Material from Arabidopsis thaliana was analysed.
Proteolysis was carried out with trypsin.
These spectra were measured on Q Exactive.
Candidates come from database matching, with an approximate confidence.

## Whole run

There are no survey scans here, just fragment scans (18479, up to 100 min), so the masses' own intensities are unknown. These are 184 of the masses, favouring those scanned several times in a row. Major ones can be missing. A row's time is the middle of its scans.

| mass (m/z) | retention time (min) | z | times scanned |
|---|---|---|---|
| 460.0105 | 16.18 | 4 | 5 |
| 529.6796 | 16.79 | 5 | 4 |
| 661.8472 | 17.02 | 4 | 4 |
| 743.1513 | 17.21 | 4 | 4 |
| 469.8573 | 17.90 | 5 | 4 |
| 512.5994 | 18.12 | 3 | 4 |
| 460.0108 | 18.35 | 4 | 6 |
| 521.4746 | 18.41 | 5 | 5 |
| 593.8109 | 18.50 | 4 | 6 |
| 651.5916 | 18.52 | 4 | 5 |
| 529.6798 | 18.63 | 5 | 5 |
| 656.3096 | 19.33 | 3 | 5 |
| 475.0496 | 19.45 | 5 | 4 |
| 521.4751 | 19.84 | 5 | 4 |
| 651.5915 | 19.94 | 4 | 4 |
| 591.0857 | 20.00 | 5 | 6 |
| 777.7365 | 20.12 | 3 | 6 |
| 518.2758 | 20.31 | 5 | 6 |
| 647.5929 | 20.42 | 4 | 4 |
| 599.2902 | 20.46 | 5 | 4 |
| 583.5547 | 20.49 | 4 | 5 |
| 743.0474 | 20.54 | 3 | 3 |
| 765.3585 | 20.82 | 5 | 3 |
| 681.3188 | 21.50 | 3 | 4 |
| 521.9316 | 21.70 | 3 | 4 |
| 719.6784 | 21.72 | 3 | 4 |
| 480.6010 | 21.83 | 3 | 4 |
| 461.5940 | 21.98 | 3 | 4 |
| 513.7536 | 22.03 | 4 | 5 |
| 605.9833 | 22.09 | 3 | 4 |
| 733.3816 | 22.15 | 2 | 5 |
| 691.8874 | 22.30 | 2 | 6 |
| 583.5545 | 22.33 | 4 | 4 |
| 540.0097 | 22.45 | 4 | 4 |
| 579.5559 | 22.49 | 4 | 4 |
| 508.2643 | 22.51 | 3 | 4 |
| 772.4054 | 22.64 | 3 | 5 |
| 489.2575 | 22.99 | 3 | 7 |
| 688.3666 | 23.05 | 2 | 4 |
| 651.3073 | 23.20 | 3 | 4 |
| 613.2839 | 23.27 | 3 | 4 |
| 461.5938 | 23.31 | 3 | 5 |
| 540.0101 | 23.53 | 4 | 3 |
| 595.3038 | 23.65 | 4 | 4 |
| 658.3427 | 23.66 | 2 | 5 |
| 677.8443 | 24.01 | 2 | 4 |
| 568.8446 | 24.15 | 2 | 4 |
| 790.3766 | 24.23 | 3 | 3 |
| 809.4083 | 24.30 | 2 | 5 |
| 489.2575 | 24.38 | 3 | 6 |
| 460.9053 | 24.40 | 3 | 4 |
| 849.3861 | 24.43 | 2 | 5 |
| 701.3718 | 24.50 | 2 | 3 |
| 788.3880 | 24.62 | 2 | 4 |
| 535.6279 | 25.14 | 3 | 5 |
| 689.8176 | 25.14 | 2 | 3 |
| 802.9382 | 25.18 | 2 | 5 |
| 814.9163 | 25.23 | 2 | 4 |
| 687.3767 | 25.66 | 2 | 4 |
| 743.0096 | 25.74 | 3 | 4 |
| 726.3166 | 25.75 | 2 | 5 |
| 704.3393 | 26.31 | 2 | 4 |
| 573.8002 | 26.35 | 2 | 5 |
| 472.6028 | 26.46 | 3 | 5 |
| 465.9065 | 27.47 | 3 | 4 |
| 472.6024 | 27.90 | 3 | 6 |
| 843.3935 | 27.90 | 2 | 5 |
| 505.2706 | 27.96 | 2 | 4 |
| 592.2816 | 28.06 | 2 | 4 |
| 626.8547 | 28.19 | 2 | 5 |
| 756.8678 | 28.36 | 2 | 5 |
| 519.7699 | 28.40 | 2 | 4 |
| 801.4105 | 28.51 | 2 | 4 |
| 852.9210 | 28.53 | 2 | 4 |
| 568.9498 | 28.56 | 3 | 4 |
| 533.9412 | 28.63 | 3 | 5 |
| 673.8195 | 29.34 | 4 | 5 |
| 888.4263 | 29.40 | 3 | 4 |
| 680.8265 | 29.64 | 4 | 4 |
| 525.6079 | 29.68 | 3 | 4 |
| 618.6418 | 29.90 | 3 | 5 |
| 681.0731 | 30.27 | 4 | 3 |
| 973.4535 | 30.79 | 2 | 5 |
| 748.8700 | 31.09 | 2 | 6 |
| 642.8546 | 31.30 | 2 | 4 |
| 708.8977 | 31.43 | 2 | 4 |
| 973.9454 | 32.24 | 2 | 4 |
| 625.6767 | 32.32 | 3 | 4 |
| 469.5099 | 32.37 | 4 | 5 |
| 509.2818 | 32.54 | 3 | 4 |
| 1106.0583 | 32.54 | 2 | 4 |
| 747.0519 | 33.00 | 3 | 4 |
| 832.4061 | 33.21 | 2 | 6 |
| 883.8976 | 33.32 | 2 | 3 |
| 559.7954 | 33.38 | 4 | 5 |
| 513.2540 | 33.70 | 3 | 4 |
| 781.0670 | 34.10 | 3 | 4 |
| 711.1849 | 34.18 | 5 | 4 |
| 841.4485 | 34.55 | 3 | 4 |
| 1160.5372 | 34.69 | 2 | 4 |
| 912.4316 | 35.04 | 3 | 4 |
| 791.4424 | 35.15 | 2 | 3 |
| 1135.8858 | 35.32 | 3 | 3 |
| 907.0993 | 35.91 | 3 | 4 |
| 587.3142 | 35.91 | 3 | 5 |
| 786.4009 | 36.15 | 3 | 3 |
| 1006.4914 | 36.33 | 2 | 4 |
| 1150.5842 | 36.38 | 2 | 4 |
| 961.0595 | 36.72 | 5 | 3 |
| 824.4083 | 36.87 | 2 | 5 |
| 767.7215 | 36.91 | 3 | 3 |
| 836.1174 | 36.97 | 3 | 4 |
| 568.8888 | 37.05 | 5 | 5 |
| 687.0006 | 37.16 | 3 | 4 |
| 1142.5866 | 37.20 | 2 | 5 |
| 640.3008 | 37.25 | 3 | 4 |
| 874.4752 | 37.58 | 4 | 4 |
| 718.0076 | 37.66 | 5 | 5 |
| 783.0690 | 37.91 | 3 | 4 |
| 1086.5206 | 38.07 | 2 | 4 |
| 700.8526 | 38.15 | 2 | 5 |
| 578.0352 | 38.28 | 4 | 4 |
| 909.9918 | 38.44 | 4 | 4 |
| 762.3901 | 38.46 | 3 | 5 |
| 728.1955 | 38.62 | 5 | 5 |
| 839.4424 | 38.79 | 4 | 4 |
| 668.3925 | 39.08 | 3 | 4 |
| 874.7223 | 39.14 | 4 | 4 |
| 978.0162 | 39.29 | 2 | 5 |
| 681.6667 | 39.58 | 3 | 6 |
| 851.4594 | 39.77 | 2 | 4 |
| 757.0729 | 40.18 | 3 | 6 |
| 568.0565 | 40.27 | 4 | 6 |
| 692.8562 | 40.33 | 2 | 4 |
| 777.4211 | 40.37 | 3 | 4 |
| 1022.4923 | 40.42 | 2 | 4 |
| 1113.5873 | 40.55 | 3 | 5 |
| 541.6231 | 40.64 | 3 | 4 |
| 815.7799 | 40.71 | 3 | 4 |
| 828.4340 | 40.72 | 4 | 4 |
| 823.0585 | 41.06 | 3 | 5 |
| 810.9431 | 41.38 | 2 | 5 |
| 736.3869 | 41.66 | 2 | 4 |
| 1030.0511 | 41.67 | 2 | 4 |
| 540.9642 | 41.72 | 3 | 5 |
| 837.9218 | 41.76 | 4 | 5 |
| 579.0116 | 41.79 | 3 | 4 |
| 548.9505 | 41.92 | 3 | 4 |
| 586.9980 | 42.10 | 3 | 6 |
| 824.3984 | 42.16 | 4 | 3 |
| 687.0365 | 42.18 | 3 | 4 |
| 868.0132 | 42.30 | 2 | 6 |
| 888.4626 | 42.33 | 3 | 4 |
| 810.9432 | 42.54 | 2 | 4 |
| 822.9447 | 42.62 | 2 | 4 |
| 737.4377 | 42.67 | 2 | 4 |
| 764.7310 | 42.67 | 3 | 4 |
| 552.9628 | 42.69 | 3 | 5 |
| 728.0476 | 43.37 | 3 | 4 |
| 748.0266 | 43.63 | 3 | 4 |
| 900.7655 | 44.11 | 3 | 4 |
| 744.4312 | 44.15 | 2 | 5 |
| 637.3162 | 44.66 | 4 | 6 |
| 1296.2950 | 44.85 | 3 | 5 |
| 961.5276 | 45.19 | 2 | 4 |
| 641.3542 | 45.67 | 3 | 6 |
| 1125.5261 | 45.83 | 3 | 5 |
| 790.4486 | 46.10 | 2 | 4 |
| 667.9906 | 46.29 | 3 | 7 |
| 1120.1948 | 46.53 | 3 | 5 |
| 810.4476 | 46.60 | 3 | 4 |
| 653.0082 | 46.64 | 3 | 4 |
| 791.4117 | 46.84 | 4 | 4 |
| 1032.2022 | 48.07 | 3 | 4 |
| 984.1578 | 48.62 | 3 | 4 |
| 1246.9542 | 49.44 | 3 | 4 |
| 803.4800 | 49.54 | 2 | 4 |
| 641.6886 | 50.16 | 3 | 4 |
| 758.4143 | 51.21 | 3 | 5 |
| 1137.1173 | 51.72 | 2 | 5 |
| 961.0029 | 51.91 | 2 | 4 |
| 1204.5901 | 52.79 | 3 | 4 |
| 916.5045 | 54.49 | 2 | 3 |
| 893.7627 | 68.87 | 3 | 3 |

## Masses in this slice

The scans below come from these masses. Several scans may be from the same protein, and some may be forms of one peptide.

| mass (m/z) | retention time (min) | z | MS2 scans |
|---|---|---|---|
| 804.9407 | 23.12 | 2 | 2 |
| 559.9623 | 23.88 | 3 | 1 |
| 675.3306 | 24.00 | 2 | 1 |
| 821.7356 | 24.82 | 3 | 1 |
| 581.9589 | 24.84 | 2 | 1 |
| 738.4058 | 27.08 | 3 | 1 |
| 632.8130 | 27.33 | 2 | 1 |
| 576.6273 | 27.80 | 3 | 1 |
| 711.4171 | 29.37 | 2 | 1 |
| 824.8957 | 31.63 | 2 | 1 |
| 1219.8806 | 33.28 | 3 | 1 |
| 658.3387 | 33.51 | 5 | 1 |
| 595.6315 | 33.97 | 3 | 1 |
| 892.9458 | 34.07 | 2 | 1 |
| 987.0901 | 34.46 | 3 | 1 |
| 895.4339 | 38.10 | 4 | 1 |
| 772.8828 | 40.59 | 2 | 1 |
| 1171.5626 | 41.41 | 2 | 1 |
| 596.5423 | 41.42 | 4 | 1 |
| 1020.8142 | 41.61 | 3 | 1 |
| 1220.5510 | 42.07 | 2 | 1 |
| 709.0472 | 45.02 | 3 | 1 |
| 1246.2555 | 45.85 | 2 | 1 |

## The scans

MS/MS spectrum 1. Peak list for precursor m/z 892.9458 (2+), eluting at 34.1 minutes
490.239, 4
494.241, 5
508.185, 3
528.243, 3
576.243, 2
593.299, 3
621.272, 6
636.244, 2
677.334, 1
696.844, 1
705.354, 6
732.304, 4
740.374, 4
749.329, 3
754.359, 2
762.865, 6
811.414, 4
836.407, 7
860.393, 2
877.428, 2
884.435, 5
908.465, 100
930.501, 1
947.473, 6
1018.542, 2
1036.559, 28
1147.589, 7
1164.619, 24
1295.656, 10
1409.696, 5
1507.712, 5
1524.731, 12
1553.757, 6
ID: IFDNMQKPAFVFDGR, almost certain, 99%
Source protein: UDP-glucose 6-dehydrogenase 2 (UGD2, Q9LIA8) (or a close relative)
Matched peaks:
b4: 490.239
y4: 494.241
internal FDNM: 508.185
y5: 593.299
b5: 621.272
internal PAFVFD: 677.334
y12-NH3++: 696.844
y12++: 705.354
b6-NH3: 732.304
y6: 740.374
b6: 749.329
y13-NH3++: 754.359
y13++: 762.865
y7: 811.414
y14++: 836.407
b7-NH3: 860.393
b7: 877.428
precursor-NH3++: 884.435
y8: 908.465
y9-H2O: 1018.542
y9: 1036.559
y10-NH3: 1147.589
y10: 1164.619
y11: 1295.656
y12: 1409.696
y13-NH3: 1507.712
y13: 1524.731
b13: 1553.757

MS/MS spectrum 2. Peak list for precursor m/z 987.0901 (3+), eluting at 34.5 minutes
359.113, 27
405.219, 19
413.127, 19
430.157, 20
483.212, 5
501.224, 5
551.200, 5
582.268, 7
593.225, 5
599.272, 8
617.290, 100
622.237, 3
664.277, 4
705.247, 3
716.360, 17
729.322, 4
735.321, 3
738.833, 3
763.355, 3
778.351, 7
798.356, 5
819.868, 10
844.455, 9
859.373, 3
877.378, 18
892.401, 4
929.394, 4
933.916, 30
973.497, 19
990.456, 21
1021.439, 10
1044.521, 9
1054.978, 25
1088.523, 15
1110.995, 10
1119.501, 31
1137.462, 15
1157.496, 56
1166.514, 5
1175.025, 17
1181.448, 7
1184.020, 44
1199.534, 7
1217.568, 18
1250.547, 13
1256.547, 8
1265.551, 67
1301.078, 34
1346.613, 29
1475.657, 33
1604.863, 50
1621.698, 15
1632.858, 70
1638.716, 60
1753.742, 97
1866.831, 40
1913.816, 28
ID: DNEAYEEELLDYEEEDEKVPDSGNK, almost certain, 99%
Source protein: DEAD-box ATP-dependent RNA helicase 56 (RH56, Q9LFN6)
Matched peaks:
b4-NH3: 413.127
b4: 430.157
internal EEEL: 501.224
internal YEEE: 551.200
b5: 593.225
y6-H2O: 599.272
y6: 617.290
b6-NH3: 705.247
y7: 716.360
y13-H2O++: 729.322
y14++: 819.868
y8: 844.455
y15++: 877.378
y16++: 933.916
y9: 973.497
y17++: 990.456
y18++: 1054.978
y10: 1088.523
y19-NH3++: 1110.995
y19++: 1119.501
y20-H2O++: 1175.025
y20++: 1184.020
y11: 1217.568
y21-H2O++: 1256.547
y21++: 1265.551
y22++: 1301.078
y12: 1346.613
y13: 1475.657
y14-NH3: 1621.698
y14: 1638.716
y15: 1753.742
y16: 1866.831

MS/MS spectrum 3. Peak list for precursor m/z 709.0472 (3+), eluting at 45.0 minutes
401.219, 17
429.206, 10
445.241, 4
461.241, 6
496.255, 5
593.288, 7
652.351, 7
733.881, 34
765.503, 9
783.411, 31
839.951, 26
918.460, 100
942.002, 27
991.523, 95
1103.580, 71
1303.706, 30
ID: EIGFIVYSIGKPLDDW[+31.9898]LK, about even, 40%
Source protein: UDP-glucose 6-dehydrogenase 2 (UGD2, Q9LIA8), if the peptide is right
Matched peaks:
b4-H2O: 429.206
y3-NH3: 461.241
y4: 593.288
y11++: 652.351
y12++: 733.881
y13++: 783.411
y14++: 839.951
y7: 918.460
y16++: 942.002
y9: 1103.580
y11: 1303.706

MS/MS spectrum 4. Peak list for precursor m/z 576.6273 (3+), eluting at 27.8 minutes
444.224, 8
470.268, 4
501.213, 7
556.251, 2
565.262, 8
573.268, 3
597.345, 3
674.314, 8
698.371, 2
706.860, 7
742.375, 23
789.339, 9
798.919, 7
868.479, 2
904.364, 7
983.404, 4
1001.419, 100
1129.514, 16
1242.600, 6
ID: MLAGLLKPDDTEGPDR, almost certain, 99%
Source protein: ABC transporter E family member 2 (ABCE2, Q8LPJ4)
Matched peaks:
y4: 444.224
b9++: 470.268
y9++: 501.213
y10-H2O++: 556.251
y10++: 565.262
y5: 573.268
y6: 674.314
y13++: 706.860
y14++: 742.375
y7: 789.339
y15++: 798.919
y8: 904.364
y9-H2O: 983.404
y9: 1001.419
y10: 1129.514
y11: 1242.600

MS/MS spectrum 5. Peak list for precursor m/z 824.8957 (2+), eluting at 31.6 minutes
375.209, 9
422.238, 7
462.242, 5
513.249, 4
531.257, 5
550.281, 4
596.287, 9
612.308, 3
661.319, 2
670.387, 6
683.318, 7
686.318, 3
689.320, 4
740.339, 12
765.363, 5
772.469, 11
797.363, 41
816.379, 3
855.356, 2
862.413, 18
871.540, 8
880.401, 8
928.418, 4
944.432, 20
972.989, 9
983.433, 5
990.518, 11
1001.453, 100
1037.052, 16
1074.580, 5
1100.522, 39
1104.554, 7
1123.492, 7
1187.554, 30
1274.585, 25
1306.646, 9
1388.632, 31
ID: FLNSSVGFGGSC[+71.0371]FQK, highly likely, 90%
Source protein: UDP-glucose 6-dehydrogenase 2 (UGD2, Q9LIA8) (or a close relative)
Matched peaks:
y3: 422.238
b5-H2O: 531.257
y4: 596.287
y5: 683.318
y6: 740.339
y7: 797.363
precursor-NH3++: 816.379
y8: 944.432
y9-H2O: 983.433
y9: 1001.453
y10: 1100.522
y11: 1187.554
y12: 1274.585
y13: 1388.632

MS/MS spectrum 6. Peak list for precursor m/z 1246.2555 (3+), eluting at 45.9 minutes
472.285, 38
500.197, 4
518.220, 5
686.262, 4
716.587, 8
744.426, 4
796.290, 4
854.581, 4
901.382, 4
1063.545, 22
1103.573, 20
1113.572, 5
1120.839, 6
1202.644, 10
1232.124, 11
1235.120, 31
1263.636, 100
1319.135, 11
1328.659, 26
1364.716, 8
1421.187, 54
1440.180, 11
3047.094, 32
ID: no reliable match

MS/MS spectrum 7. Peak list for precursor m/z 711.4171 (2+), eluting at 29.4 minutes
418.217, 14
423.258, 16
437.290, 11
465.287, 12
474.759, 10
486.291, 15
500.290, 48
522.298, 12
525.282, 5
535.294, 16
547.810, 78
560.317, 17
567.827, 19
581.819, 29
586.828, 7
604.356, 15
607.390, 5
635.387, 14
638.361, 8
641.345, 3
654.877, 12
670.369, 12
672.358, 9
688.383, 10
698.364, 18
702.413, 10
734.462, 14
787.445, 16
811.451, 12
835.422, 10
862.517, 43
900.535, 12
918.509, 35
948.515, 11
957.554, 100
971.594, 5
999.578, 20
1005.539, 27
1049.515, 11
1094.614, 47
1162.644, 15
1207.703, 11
ID: LTLHGLVQHYIK, almost certain, 99%
Source protein: DEAD-box ATP-dependent RNA helicase 56 (RH56, Q9LFN6) (or a close relative)
Matched peaks:
y3: 423.258
a4: 437.290
b4: 465.287
b9++: 500.290
b5: 522.298
y9++: 547.810
y4: 560.317
b10++: 581.819
y10++: 604.356
b6: 635.387
b11++: 638.361
y11++: 654.877
y5: 688.383
precursor-H2O++: 702.413
b7: 734.462
y6: 787.445
b8: 862.517
y7: 900.535
y8: 957.554
b9: 999.578
y9: 1094.614
b10: 1162.644
y10: 1207.703

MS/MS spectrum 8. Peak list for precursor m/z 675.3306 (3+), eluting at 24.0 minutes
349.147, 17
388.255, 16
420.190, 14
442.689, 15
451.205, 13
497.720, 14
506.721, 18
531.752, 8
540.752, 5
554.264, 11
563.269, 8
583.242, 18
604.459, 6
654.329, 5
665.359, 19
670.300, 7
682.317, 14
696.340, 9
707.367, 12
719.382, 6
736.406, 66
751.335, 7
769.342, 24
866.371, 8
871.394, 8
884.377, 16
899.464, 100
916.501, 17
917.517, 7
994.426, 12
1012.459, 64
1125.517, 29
ID: KDHSDVSN[+0.9840]QLYANYAIGK, almost certain, 99%
Source protein: V-type proton ATPase subunit B3 (VHA-B3, Q8W4E2) (or a close relative)
Matched peaks:
y4: 388.255
internal ANYA: 420.190
b8++: 442.689
b9-H2O++: 497.720
b9++: 506.721
b10-H2O++: 554.264
b10++: 563.269
b5: 583.242
y6: 665.359
b6: 682.317
y7-NH3: 719.382
y7: 736.406
b7-H2O: 751.335
b7: 769.342
b8-H2O: 866.371
b8: 884.377
y8: 899.464
b9-H2O: 994.426
b10: 1125.517

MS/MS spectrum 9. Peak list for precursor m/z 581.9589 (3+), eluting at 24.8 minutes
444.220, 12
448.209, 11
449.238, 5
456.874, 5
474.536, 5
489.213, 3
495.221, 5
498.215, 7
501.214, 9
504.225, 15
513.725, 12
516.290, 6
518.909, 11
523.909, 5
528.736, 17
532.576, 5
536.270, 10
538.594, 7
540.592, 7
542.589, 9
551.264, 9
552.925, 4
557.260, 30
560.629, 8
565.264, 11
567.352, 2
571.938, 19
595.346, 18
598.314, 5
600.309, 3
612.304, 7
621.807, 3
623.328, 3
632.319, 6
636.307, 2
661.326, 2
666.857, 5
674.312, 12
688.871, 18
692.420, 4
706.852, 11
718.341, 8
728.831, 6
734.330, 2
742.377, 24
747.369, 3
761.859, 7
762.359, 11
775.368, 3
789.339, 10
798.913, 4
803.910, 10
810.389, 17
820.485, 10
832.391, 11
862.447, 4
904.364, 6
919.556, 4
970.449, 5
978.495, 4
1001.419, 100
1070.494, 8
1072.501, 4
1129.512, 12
Against scan 4, the neutral mass is about 15.99 Da heavier. Recurring here: scan 4's y8, y9, y9++, y10, y10++, y13++, y14++ and y15++.
ID: M[+15.9949]LAGLLKPDDTEGPDR, almost certain, 99%
Source protein: ABC transporter E family member 2 (ABCE2, Q8LPJ4)
Matched peaks:
y4: 444.220
y9++: 501.214
precursor-CH4SO+++: 560.629
y10++: 565.264
y11++: 621.807
y6: 674.312
y13++: 706.852
y14++: 742.377
y7: 789.339
y15++: 798.913
y8: 904.364
y9: 1001.419
y10: 1129.512

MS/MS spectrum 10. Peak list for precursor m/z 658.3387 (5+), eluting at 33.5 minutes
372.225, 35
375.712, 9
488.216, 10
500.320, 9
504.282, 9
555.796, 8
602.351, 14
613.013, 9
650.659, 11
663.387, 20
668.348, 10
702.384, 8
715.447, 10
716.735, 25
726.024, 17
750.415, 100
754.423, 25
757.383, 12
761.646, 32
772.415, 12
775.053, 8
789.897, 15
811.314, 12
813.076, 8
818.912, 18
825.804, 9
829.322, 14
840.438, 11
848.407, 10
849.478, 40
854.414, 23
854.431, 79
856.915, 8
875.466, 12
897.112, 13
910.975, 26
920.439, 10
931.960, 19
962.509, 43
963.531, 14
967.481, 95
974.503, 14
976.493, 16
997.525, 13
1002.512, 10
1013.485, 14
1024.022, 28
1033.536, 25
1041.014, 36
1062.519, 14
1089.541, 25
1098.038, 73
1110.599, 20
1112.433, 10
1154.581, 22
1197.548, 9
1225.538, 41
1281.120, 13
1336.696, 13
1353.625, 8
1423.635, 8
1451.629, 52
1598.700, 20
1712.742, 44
ID: MLAGLLKPDDTEGPDREIPEFNVSYKPQK, highly likely, 90%
Source protein: ABC transporter E family member 2 (ABCE2, Q8LPJ4)
Matched peaks:
y3: 372.225
y6++: 375.712
internal PEFN: 488.216
y4: 500.320
y9++: 555.796
y5: 663.387
y6: 750.415
y7: 849.478
y22+++: 854.414
y23+++: 897.112
y8: 963.531
b18-H2O++: 967.481
b18++: 976.493
y17++: 1002.512
b20++: 1089.541
y9: 1110.599
b21-NH3++: 1154.581
y22++: 1281.120
y11: 1336.696

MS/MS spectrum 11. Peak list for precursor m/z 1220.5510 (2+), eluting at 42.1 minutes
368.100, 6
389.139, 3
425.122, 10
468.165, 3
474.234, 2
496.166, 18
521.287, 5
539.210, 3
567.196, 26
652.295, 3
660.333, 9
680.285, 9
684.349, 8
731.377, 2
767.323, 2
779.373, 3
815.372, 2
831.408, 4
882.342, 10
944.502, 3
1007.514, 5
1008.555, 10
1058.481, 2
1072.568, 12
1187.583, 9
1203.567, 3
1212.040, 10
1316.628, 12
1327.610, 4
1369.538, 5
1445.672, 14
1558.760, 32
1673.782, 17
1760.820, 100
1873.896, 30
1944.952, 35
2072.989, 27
ID: C[+39.9949]SHGAAISDLEEDQLFYFQAR, more likely than not, 70%
Source protein: Protein ABCI7, chloroplastic (ABCI7, Q9LQK7), if the peptide is right
Matched peaks:
b3: 368.100
b4: 425.122
a5: 468.165
b5: 496.166
y4: 521.287
b6: 567.196
b7: 680.285
y5: 684.349
b8: 767.323
y6: 831.408
b9: 882.342
y7: 944.502
y8: 1072.568
y9: 1187.583
precursor-NH3++: 1212.040
y10: 1316.628
y11: 1445.672
y12: 1558.760
y13: 1673.782
y14: 1760.820
y15: 1873.896
y16: 1944.952
y18: 2072.989

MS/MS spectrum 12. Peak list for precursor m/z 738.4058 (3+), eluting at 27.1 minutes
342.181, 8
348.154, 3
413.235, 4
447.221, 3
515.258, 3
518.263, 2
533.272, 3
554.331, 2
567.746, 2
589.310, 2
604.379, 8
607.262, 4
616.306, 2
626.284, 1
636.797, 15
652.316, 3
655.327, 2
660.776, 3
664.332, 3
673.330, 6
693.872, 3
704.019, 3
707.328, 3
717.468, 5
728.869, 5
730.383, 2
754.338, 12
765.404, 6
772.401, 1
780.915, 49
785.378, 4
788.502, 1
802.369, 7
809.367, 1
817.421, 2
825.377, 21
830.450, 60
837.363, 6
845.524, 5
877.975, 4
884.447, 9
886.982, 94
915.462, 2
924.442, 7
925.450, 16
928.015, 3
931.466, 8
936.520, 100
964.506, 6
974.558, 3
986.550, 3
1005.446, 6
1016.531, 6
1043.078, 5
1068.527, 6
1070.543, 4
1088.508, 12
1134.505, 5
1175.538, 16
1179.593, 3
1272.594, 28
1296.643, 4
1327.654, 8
ID: AGGGVVLVSSSIVRPVNSSQSGR, highly likely, 90%
Source protein: HXXXD-type acyl-transferase family protein (At3g50270, A0A384L9F6)
Matched peaks:
b5: 342.181
b7: 554.331
y13++: 693.872
y14-NH3++: 728.869
y15-NH3++: 772.401
y15++: 780.915
y16++: 830.450
y17-H2O++: 877.975
y17++: 886.982
y18-NH3++: 928.015
y9: 931.466
y18++: 936.520
y21++: 1043.078
y10-NH3: 1070.543

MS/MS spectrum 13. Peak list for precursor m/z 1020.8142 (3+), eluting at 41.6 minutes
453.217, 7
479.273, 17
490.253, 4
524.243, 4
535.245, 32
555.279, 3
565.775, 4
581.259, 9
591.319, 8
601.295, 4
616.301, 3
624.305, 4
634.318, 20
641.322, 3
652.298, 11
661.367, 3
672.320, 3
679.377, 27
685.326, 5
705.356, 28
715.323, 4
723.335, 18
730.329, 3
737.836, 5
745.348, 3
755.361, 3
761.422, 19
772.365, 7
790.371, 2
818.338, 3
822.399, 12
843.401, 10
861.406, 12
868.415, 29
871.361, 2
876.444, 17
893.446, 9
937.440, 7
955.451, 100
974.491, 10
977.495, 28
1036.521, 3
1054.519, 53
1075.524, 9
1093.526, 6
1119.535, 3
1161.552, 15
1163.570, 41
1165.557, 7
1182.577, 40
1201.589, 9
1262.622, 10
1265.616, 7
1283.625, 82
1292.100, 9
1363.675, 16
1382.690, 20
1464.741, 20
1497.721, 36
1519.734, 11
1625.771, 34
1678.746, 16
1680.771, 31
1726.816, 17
ID: ISSVNAMSALC[+57.0215]EATGADVTQVSYAVGTDSR, almost certain, 99%
Source protein: UDP-glucose 6-dehydrogenase 2 (UGD2, Q9LIA8)
Matched peaks:
y5: 535.245
b6-NH3: 555.279
y6-H2O: 616.301
y6: 634.318
b7-H2O: 685.326
y7: 705.356
b8-H2O: 772.365
b8: 790.371
b9-H2O: 843.401
b9: 861.406
y8: 868.415
y9-H2O: 937.440
y9: 955.451
b10: 974.491
y10-H2O: 1036.521
y10: 1054.519
y11-NH3: 1165.557
y11: 1182.577
y12-H2O: 1265.616
y12: 1283.625
y13: 1382.690
y14: 1497.721
y16: 1625.771
b17: 1678.746
y17: 1726.816

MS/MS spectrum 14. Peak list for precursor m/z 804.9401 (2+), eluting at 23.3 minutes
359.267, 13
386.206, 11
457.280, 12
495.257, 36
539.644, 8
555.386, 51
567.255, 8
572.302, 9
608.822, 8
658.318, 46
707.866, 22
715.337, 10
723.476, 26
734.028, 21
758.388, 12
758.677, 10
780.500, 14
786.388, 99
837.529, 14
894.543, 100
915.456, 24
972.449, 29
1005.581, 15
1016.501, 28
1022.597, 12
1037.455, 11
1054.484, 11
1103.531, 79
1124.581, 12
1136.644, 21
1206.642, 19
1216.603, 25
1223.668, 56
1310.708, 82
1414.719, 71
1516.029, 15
ID: ANISSNQGGGPAPVLVK, almost certain, 99%
Source protein: Eukaryotic translation initiation factor isoform 4G-1 (EIF(ISO)4G1, Q93ZT6)
Matched peaks:
y3: 359.267
b4: 386.206
y5: 555.386
b7: 715.337
y7: 723.476
y8: 780.500
y9: 837.529
y10: 894.543
y11-NH3: 1005.581
y11: 1022.597
b12-NH3: 1037.455
b12: 1054.484
y12: 1136.644
y13-NH3: 1206.642
y13: 1223.668
y14: 1310.708

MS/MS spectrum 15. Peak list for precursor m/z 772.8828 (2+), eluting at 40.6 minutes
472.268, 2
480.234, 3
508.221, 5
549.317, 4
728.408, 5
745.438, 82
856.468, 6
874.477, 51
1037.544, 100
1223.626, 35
ID: SSFWYEPVFQVR, highly likely, 90%
Source protein: VDE lipocalin domain-containing protein (AXX17_At2g17420, A0A178VZE0)
Matched peaks:
b4: 508.221
y4: 549.317
y6-NH3: 728.408
y6: 745.438
y7-H2O: 856.468
y7: 874.477
y8: 1037.544
y9: 1223.626

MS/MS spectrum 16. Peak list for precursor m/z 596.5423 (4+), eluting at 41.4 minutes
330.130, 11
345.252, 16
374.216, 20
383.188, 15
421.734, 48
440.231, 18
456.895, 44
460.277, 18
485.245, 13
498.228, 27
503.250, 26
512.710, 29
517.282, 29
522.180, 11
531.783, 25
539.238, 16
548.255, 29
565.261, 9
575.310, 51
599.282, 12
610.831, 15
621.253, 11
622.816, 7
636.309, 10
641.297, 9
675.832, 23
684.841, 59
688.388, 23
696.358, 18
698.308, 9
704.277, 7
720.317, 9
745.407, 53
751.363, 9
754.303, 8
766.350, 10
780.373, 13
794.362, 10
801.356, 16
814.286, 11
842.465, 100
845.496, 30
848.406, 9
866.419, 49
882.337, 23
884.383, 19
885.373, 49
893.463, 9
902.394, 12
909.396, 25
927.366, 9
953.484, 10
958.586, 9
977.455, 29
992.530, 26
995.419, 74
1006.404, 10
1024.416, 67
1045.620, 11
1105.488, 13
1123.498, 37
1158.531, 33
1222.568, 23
ID: INAWNSDTLPIYEPGLDDVVK, carrying an aluminium ion in place of three protons (+23.958 Da) at an undetermined site, highly likely, 90%
Source protein: UDP-glucose 6-dehydrogenase 2 (UGD2, Q9LIA8)
Matched peaks:
internal DDV: 330.130
y3: 345.252
y8++: 421.734
y4: 460.277
b4: 485.245
y9++: 498.228
y5: 575.310
y11++: 636.309
y12-H2O++: 675.832
y12++: 684.841
y6: 688.388
y7: 745.407
b7: 801.356
y8: 842.465
b8-H2O: 884.383
b8-NH3: 885.373
b8: 902.394
y9-H2O: 977.455
y10: 1158.531

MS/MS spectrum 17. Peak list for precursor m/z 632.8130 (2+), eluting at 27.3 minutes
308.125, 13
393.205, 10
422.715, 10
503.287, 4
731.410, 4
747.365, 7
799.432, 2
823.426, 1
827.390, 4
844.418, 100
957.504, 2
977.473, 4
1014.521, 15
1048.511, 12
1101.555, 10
ID: YSGLPDELTNR, almost certain, 99%
Source protein: Protein ABCI7, chloroplastic (ABCI7, Q9LQK7)
Matched peaks:
b3: 308.125
y7++: 422.715
y6: 747.365
y7-NH3: 827.390
y7: 844.418
y8: 957.504
y9: 1014.521
y10: 1101.555

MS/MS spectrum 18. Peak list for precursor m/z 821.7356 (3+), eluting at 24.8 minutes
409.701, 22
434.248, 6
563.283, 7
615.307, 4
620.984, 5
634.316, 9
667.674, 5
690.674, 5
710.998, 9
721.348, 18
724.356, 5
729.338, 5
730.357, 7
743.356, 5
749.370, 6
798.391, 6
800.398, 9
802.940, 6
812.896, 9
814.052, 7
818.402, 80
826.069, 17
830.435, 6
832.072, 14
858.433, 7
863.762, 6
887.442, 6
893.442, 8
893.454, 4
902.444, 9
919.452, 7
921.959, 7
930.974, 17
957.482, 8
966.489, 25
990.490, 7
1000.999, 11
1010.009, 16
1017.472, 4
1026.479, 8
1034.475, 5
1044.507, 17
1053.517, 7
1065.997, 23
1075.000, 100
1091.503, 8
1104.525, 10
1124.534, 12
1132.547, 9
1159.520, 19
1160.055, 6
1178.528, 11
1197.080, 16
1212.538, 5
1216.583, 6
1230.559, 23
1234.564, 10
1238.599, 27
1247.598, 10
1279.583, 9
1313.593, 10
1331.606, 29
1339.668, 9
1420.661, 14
ID: SFHGLVVAHALN[+0.9840]GDEQGAM[+15.9949]HSLR, about even, 40%; SFHGLVVAHALNGDEQGAM[+15.9949]HSLR via the M+1 peak, less likely, 5%
The extra dalton could be deamidation or an isotope peak.
Source protein: T6K12.12 protein (T6K12.12, Q9M8Y2), if the peptide is right
Matched peaks (best match):
y6: 730.357
precursor-CH4SO+++: 800.398
y9-H2O: 1026.479
y9: 1044.507
y10: 1159.520

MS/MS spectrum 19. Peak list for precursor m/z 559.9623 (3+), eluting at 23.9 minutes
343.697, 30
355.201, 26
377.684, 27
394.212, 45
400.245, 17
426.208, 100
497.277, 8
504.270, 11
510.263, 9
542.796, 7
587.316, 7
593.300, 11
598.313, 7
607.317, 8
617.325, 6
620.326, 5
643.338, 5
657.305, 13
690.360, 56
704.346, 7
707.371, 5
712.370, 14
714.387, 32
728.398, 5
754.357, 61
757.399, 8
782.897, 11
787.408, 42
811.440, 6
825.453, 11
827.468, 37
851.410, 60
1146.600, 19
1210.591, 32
ID: IPEKPYVPPM[+15.9949]TSFR, almost certain, 99%
Source protein: VDE lipocalin domain-containing protein (AXX17_At2g17420, A0A178VZE0)
Matched peaks:
internal PEK: 355.201
y6++: 377.684
y7-CH4SO++: 394.212
y7++: 426.208
y4: 510.263
y5: 657.305
y6-CH4SO: 690.360
internal PEKPYV: 714.387
b6: 728.398
y6: 754.357
y13++: 782.897
y7-CH4SO: 787.408
b7: 827.468
y7: 851.410
y10-CH4SO: 1146.600
y10: 1210.591

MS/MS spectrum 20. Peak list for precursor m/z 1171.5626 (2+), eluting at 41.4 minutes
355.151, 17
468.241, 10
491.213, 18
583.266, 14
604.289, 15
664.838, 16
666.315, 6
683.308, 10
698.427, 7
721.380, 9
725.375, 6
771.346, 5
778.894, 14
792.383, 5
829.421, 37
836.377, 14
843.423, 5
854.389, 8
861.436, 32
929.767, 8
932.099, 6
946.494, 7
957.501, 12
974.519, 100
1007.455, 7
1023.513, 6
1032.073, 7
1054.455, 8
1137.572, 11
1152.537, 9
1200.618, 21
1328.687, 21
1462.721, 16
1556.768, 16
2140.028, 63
ID: FEVDIKELPEQIDTSTYMPS, almost certain, 99%
Source protein: DEAD-box ATP-dependent RNA helicase 56 (RH56, Q9LFN6) (or a close relative)
Matched peaks:
b4: 491.213
b5: 604.289
b11++: 664.838
b12++: 721.380
b13++: 778.894
b14++: 829.421
b7-H2O: 843.423
b7: 861.436
b8-NH3: 957.501
b8: 974.519
b10: 1200.618
b11: 1328.687
b13: 1556.768
b18: 2140.028

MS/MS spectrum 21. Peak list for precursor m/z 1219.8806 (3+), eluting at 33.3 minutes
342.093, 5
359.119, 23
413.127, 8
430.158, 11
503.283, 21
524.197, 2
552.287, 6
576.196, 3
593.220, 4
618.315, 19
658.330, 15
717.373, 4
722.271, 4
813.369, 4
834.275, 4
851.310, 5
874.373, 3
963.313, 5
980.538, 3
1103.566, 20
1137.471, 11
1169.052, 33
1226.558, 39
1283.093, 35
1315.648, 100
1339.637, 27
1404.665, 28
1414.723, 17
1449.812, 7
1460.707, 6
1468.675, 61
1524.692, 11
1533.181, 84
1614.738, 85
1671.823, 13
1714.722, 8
Relative to scan 2, the neutral mass is about 698.37 Da heavier. Shared peaks include that scan's b4 and b5. Moved by the same mass, divided by the ion's charge: scan 2's y6 to 1315.648 (y13 here), y7 to 1414.723 (y14 here), y14++ to 1169.052 (y21++ here), y15++ to 1226.558 (y22++ here), y16++ to 1283.093 (y23++ here).
ID: DNEAYEEELLDYEEEDEKVPDSGNKVN[+0.9840]GEAVK, almost certain, 98%
Source protein: DEAD-box ATP-dependent RNA helicase 56 (RH56, Q9LFN6)
Matched peaks:
b3-NH3: 342.093
b3: 359.119
b4-NH3: 413.127
b4: 430.158
y5: 503.283
y11++: 552.287
b5-NH3: 576.196
b5: 593.220
y6: 618.315
y13++: 658.330
y7: 717.373
b6: 722.271
b7-NH3: 834.275
b7: 851.310
b8-NH3: 963.313
y11: 1103.566
y21++: 1169.052
y22++: 1226.558
y23++: 1283.093
y13: 1315.648
y24++: 1339.637
y14: 1414.723
y26++: 1468.675
y27-NH3++: 1524.692
y27++: 1533.181
y28++: 1614.738

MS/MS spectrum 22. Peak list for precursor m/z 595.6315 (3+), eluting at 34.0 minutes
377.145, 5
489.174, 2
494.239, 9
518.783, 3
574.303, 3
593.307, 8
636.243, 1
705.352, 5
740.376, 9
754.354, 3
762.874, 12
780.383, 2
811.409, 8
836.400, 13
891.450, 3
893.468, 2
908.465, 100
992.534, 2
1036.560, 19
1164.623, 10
Same neutral mass as scan 1, in a different charge state and at about the same time. Shared peaks include scan 1's y6, y7, y8, y9, y10, y12++, y13++ and y14++.
ID: IFDNMQKPAFVFDGR, almost certain, 99%
Source protein: UDP-glucose 6-dehydrogenase 2 (UGD2, Q9LIA8) (or a close relative)
Matched peaks:
internal FDN: 377.145
internal DNMQ: 489.174
y4: 494.239
y9++: 518.783
y10-NH3++: 574.303
y5: 593.307
y12++: 705.352
y6: 740.376
y13-NH3++: 754.354
y13++: 762.874
y7: 811.409
y14++: 836.400
y8-NH3: 891.450
y8: 908.465
y9: 1036.560
y10: 1164.623

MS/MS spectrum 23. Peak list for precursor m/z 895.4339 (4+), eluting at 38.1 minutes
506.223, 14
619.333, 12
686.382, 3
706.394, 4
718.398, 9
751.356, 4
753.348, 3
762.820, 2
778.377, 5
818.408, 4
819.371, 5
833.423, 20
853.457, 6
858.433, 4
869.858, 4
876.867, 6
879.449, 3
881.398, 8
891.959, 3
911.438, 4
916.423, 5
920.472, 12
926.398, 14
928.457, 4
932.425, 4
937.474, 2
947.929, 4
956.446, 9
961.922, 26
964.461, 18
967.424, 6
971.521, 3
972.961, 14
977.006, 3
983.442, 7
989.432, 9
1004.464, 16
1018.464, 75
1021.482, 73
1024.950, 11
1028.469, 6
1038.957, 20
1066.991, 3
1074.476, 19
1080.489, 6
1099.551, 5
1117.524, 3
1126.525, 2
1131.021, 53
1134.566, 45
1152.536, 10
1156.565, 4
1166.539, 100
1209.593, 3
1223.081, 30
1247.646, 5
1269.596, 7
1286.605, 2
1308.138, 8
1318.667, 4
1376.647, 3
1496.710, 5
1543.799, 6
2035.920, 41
ID: AIVDSGFEHPSEVQHEC[+57.0215]IPQAILGMDVIC[+57.0215]QAK, highly likely, 90%
Source protein: DEAD-box ATP-dependent RNA helicase 56 (RH56, Q9LFN6)
Matched peaks:
y6: 718.398
y7: 833.423
a9: 928.457
b9: 956.446
b17++: 961.922
y8: 964.461
y9-NH3: 1004.464
b18++: 1018.464
y9: 1021.482
b19++: 1066.991
b20++: 1131.021
y10: 1134.566
b21++: 1166.539
b22++: 1223.081
y11: 1247.646
b24++: 1308.138
b14: 1496.710
y14: 1543.799
b18: 2035.920

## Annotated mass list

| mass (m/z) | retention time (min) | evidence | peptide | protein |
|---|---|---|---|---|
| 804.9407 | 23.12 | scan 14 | ANISSNQGGGPAPVLVK | EIF(ISO)4G1 |
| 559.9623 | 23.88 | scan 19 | IPEKPYVPPM[+15.9949]TSFR | VDE lipocalin domain-containing protein (A0A178VZE0) |
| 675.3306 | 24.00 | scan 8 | KDHSDVSN[+0.9840]QLYANYAIGK | VHA-B3 (or a close relative) |
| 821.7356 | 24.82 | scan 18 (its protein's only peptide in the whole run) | SFHGLVVAHALN[+0.9840]GDEQGAM[+15.9949]HSLR (only a guess) | T6K12.12, if the peptide is right (rests on one peptide) |
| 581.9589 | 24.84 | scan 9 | M[+15.9949]LAGLLKPDDTEGPDR | ABCE2 |
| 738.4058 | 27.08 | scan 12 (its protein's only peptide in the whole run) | AGGGVVLVSSSIVRPVNSSQSGR | HXXXD-type acyl-transferase family protein (A0A384L9F6) (rests on one peptide) |
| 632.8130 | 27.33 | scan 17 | YSGLPDELTNR | ABCI7 |
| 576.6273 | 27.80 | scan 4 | MLAGLLKPDDTEGPDR | ABCE2 |
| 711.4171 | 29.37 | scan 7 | LTLHGLVQHYIK | RH56 (or a close relative) |
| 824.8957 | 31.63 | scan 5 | FLNSSVGFGGSC[+71.0371]FQK | UGD2 (or a close relative) |
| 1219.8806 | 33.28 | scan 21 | DNEAYEEELLDYEEEDEKVPDSGNKVN[+0.9840]GEAVK | RH56 |
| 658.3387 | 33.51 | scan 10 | MLAGLLKPDDTEGPDREIPEFNVSYKPQK | ABCE2 |
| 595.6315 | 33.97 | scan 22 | IFDNMQKPAFVFDGR | UGD2 (or a close relative) |
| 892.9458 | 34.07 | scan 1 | IFDNMQKPAFVFDGR | UGD2 (or a close relative) |
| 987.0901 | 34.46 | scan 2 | DNEAYEEELLDYEEEDEKVPDSGNK | RH56 |
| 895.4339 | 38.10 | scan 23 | AIVDSGFEHPSEVQHEC[+57.0215]IPQAILGMDVIC[+57.0215]QAK | RH56 |
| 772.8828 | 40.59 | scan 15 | SSFWYEPVFQVR | VDE lipocalin domain-containing protein (A0A178VZE0) |
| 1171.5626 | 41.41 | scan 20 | FEVDIKELPEQIDTSTYMPS | RH56 (or a close relative) |
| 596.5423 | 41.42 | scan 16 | INAWNSDTLPIYEPGLDDVVK with an aluminium ion in place of three protons (+23.958 Da); the site is not settled | UGD2 |
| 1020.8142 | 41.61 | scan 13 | ISSVNAMSALC[+57.0215]EATGADVTQVSYAVGTDSR | UGD2 |
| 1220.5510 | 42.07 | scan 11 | C[+39.9949]SHGAAISDLEEDQLFYFQAR (uncertain) | ABCI7, if the peptide is right |
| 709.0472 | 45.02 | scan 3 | EIGFIVYSIGKPLDDW[+31.9898]LK (only a guess) | UGD2, if the peptide is right |
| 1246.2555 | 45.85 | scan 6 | unknown | - |

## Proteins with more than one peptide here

- Scans 1, 5, 13, 16 and 22: 4 peptides of UDP-glucose 6-dehydrogenase 2 (UGD2, Q9LIA8). These scans cover residues 39-59, 227-256, 261-275 and 433-447 of its 480 residues. 2 of the peptides could also come from a close relative. Scan 3 may belong here too.
- Scans 2, 7, 20, 21 and 23: 5 peptides of DEAD-box ATP-dependent RNA helicase 56 (RH56, Q9LFN6). These scans cover residues 6-37, 60-91, 258-269 and 408-427 of its 427 residues. 2 of the peptides could also come from a close relative.
- Scans 4, 9 and 10: 2 peptides of ABC transporter E family member 2 (ABCE2, Q8LPJ4). These scans cover residues 393-421 of its 605 residues.
- Scans 15 and 19: 2 peptides of VDE lipocalin domain-containing protein (AXX17_At2g17420, A0A178VZE0). These scans cover residues 308-321 and 372-383 of its 522 residues.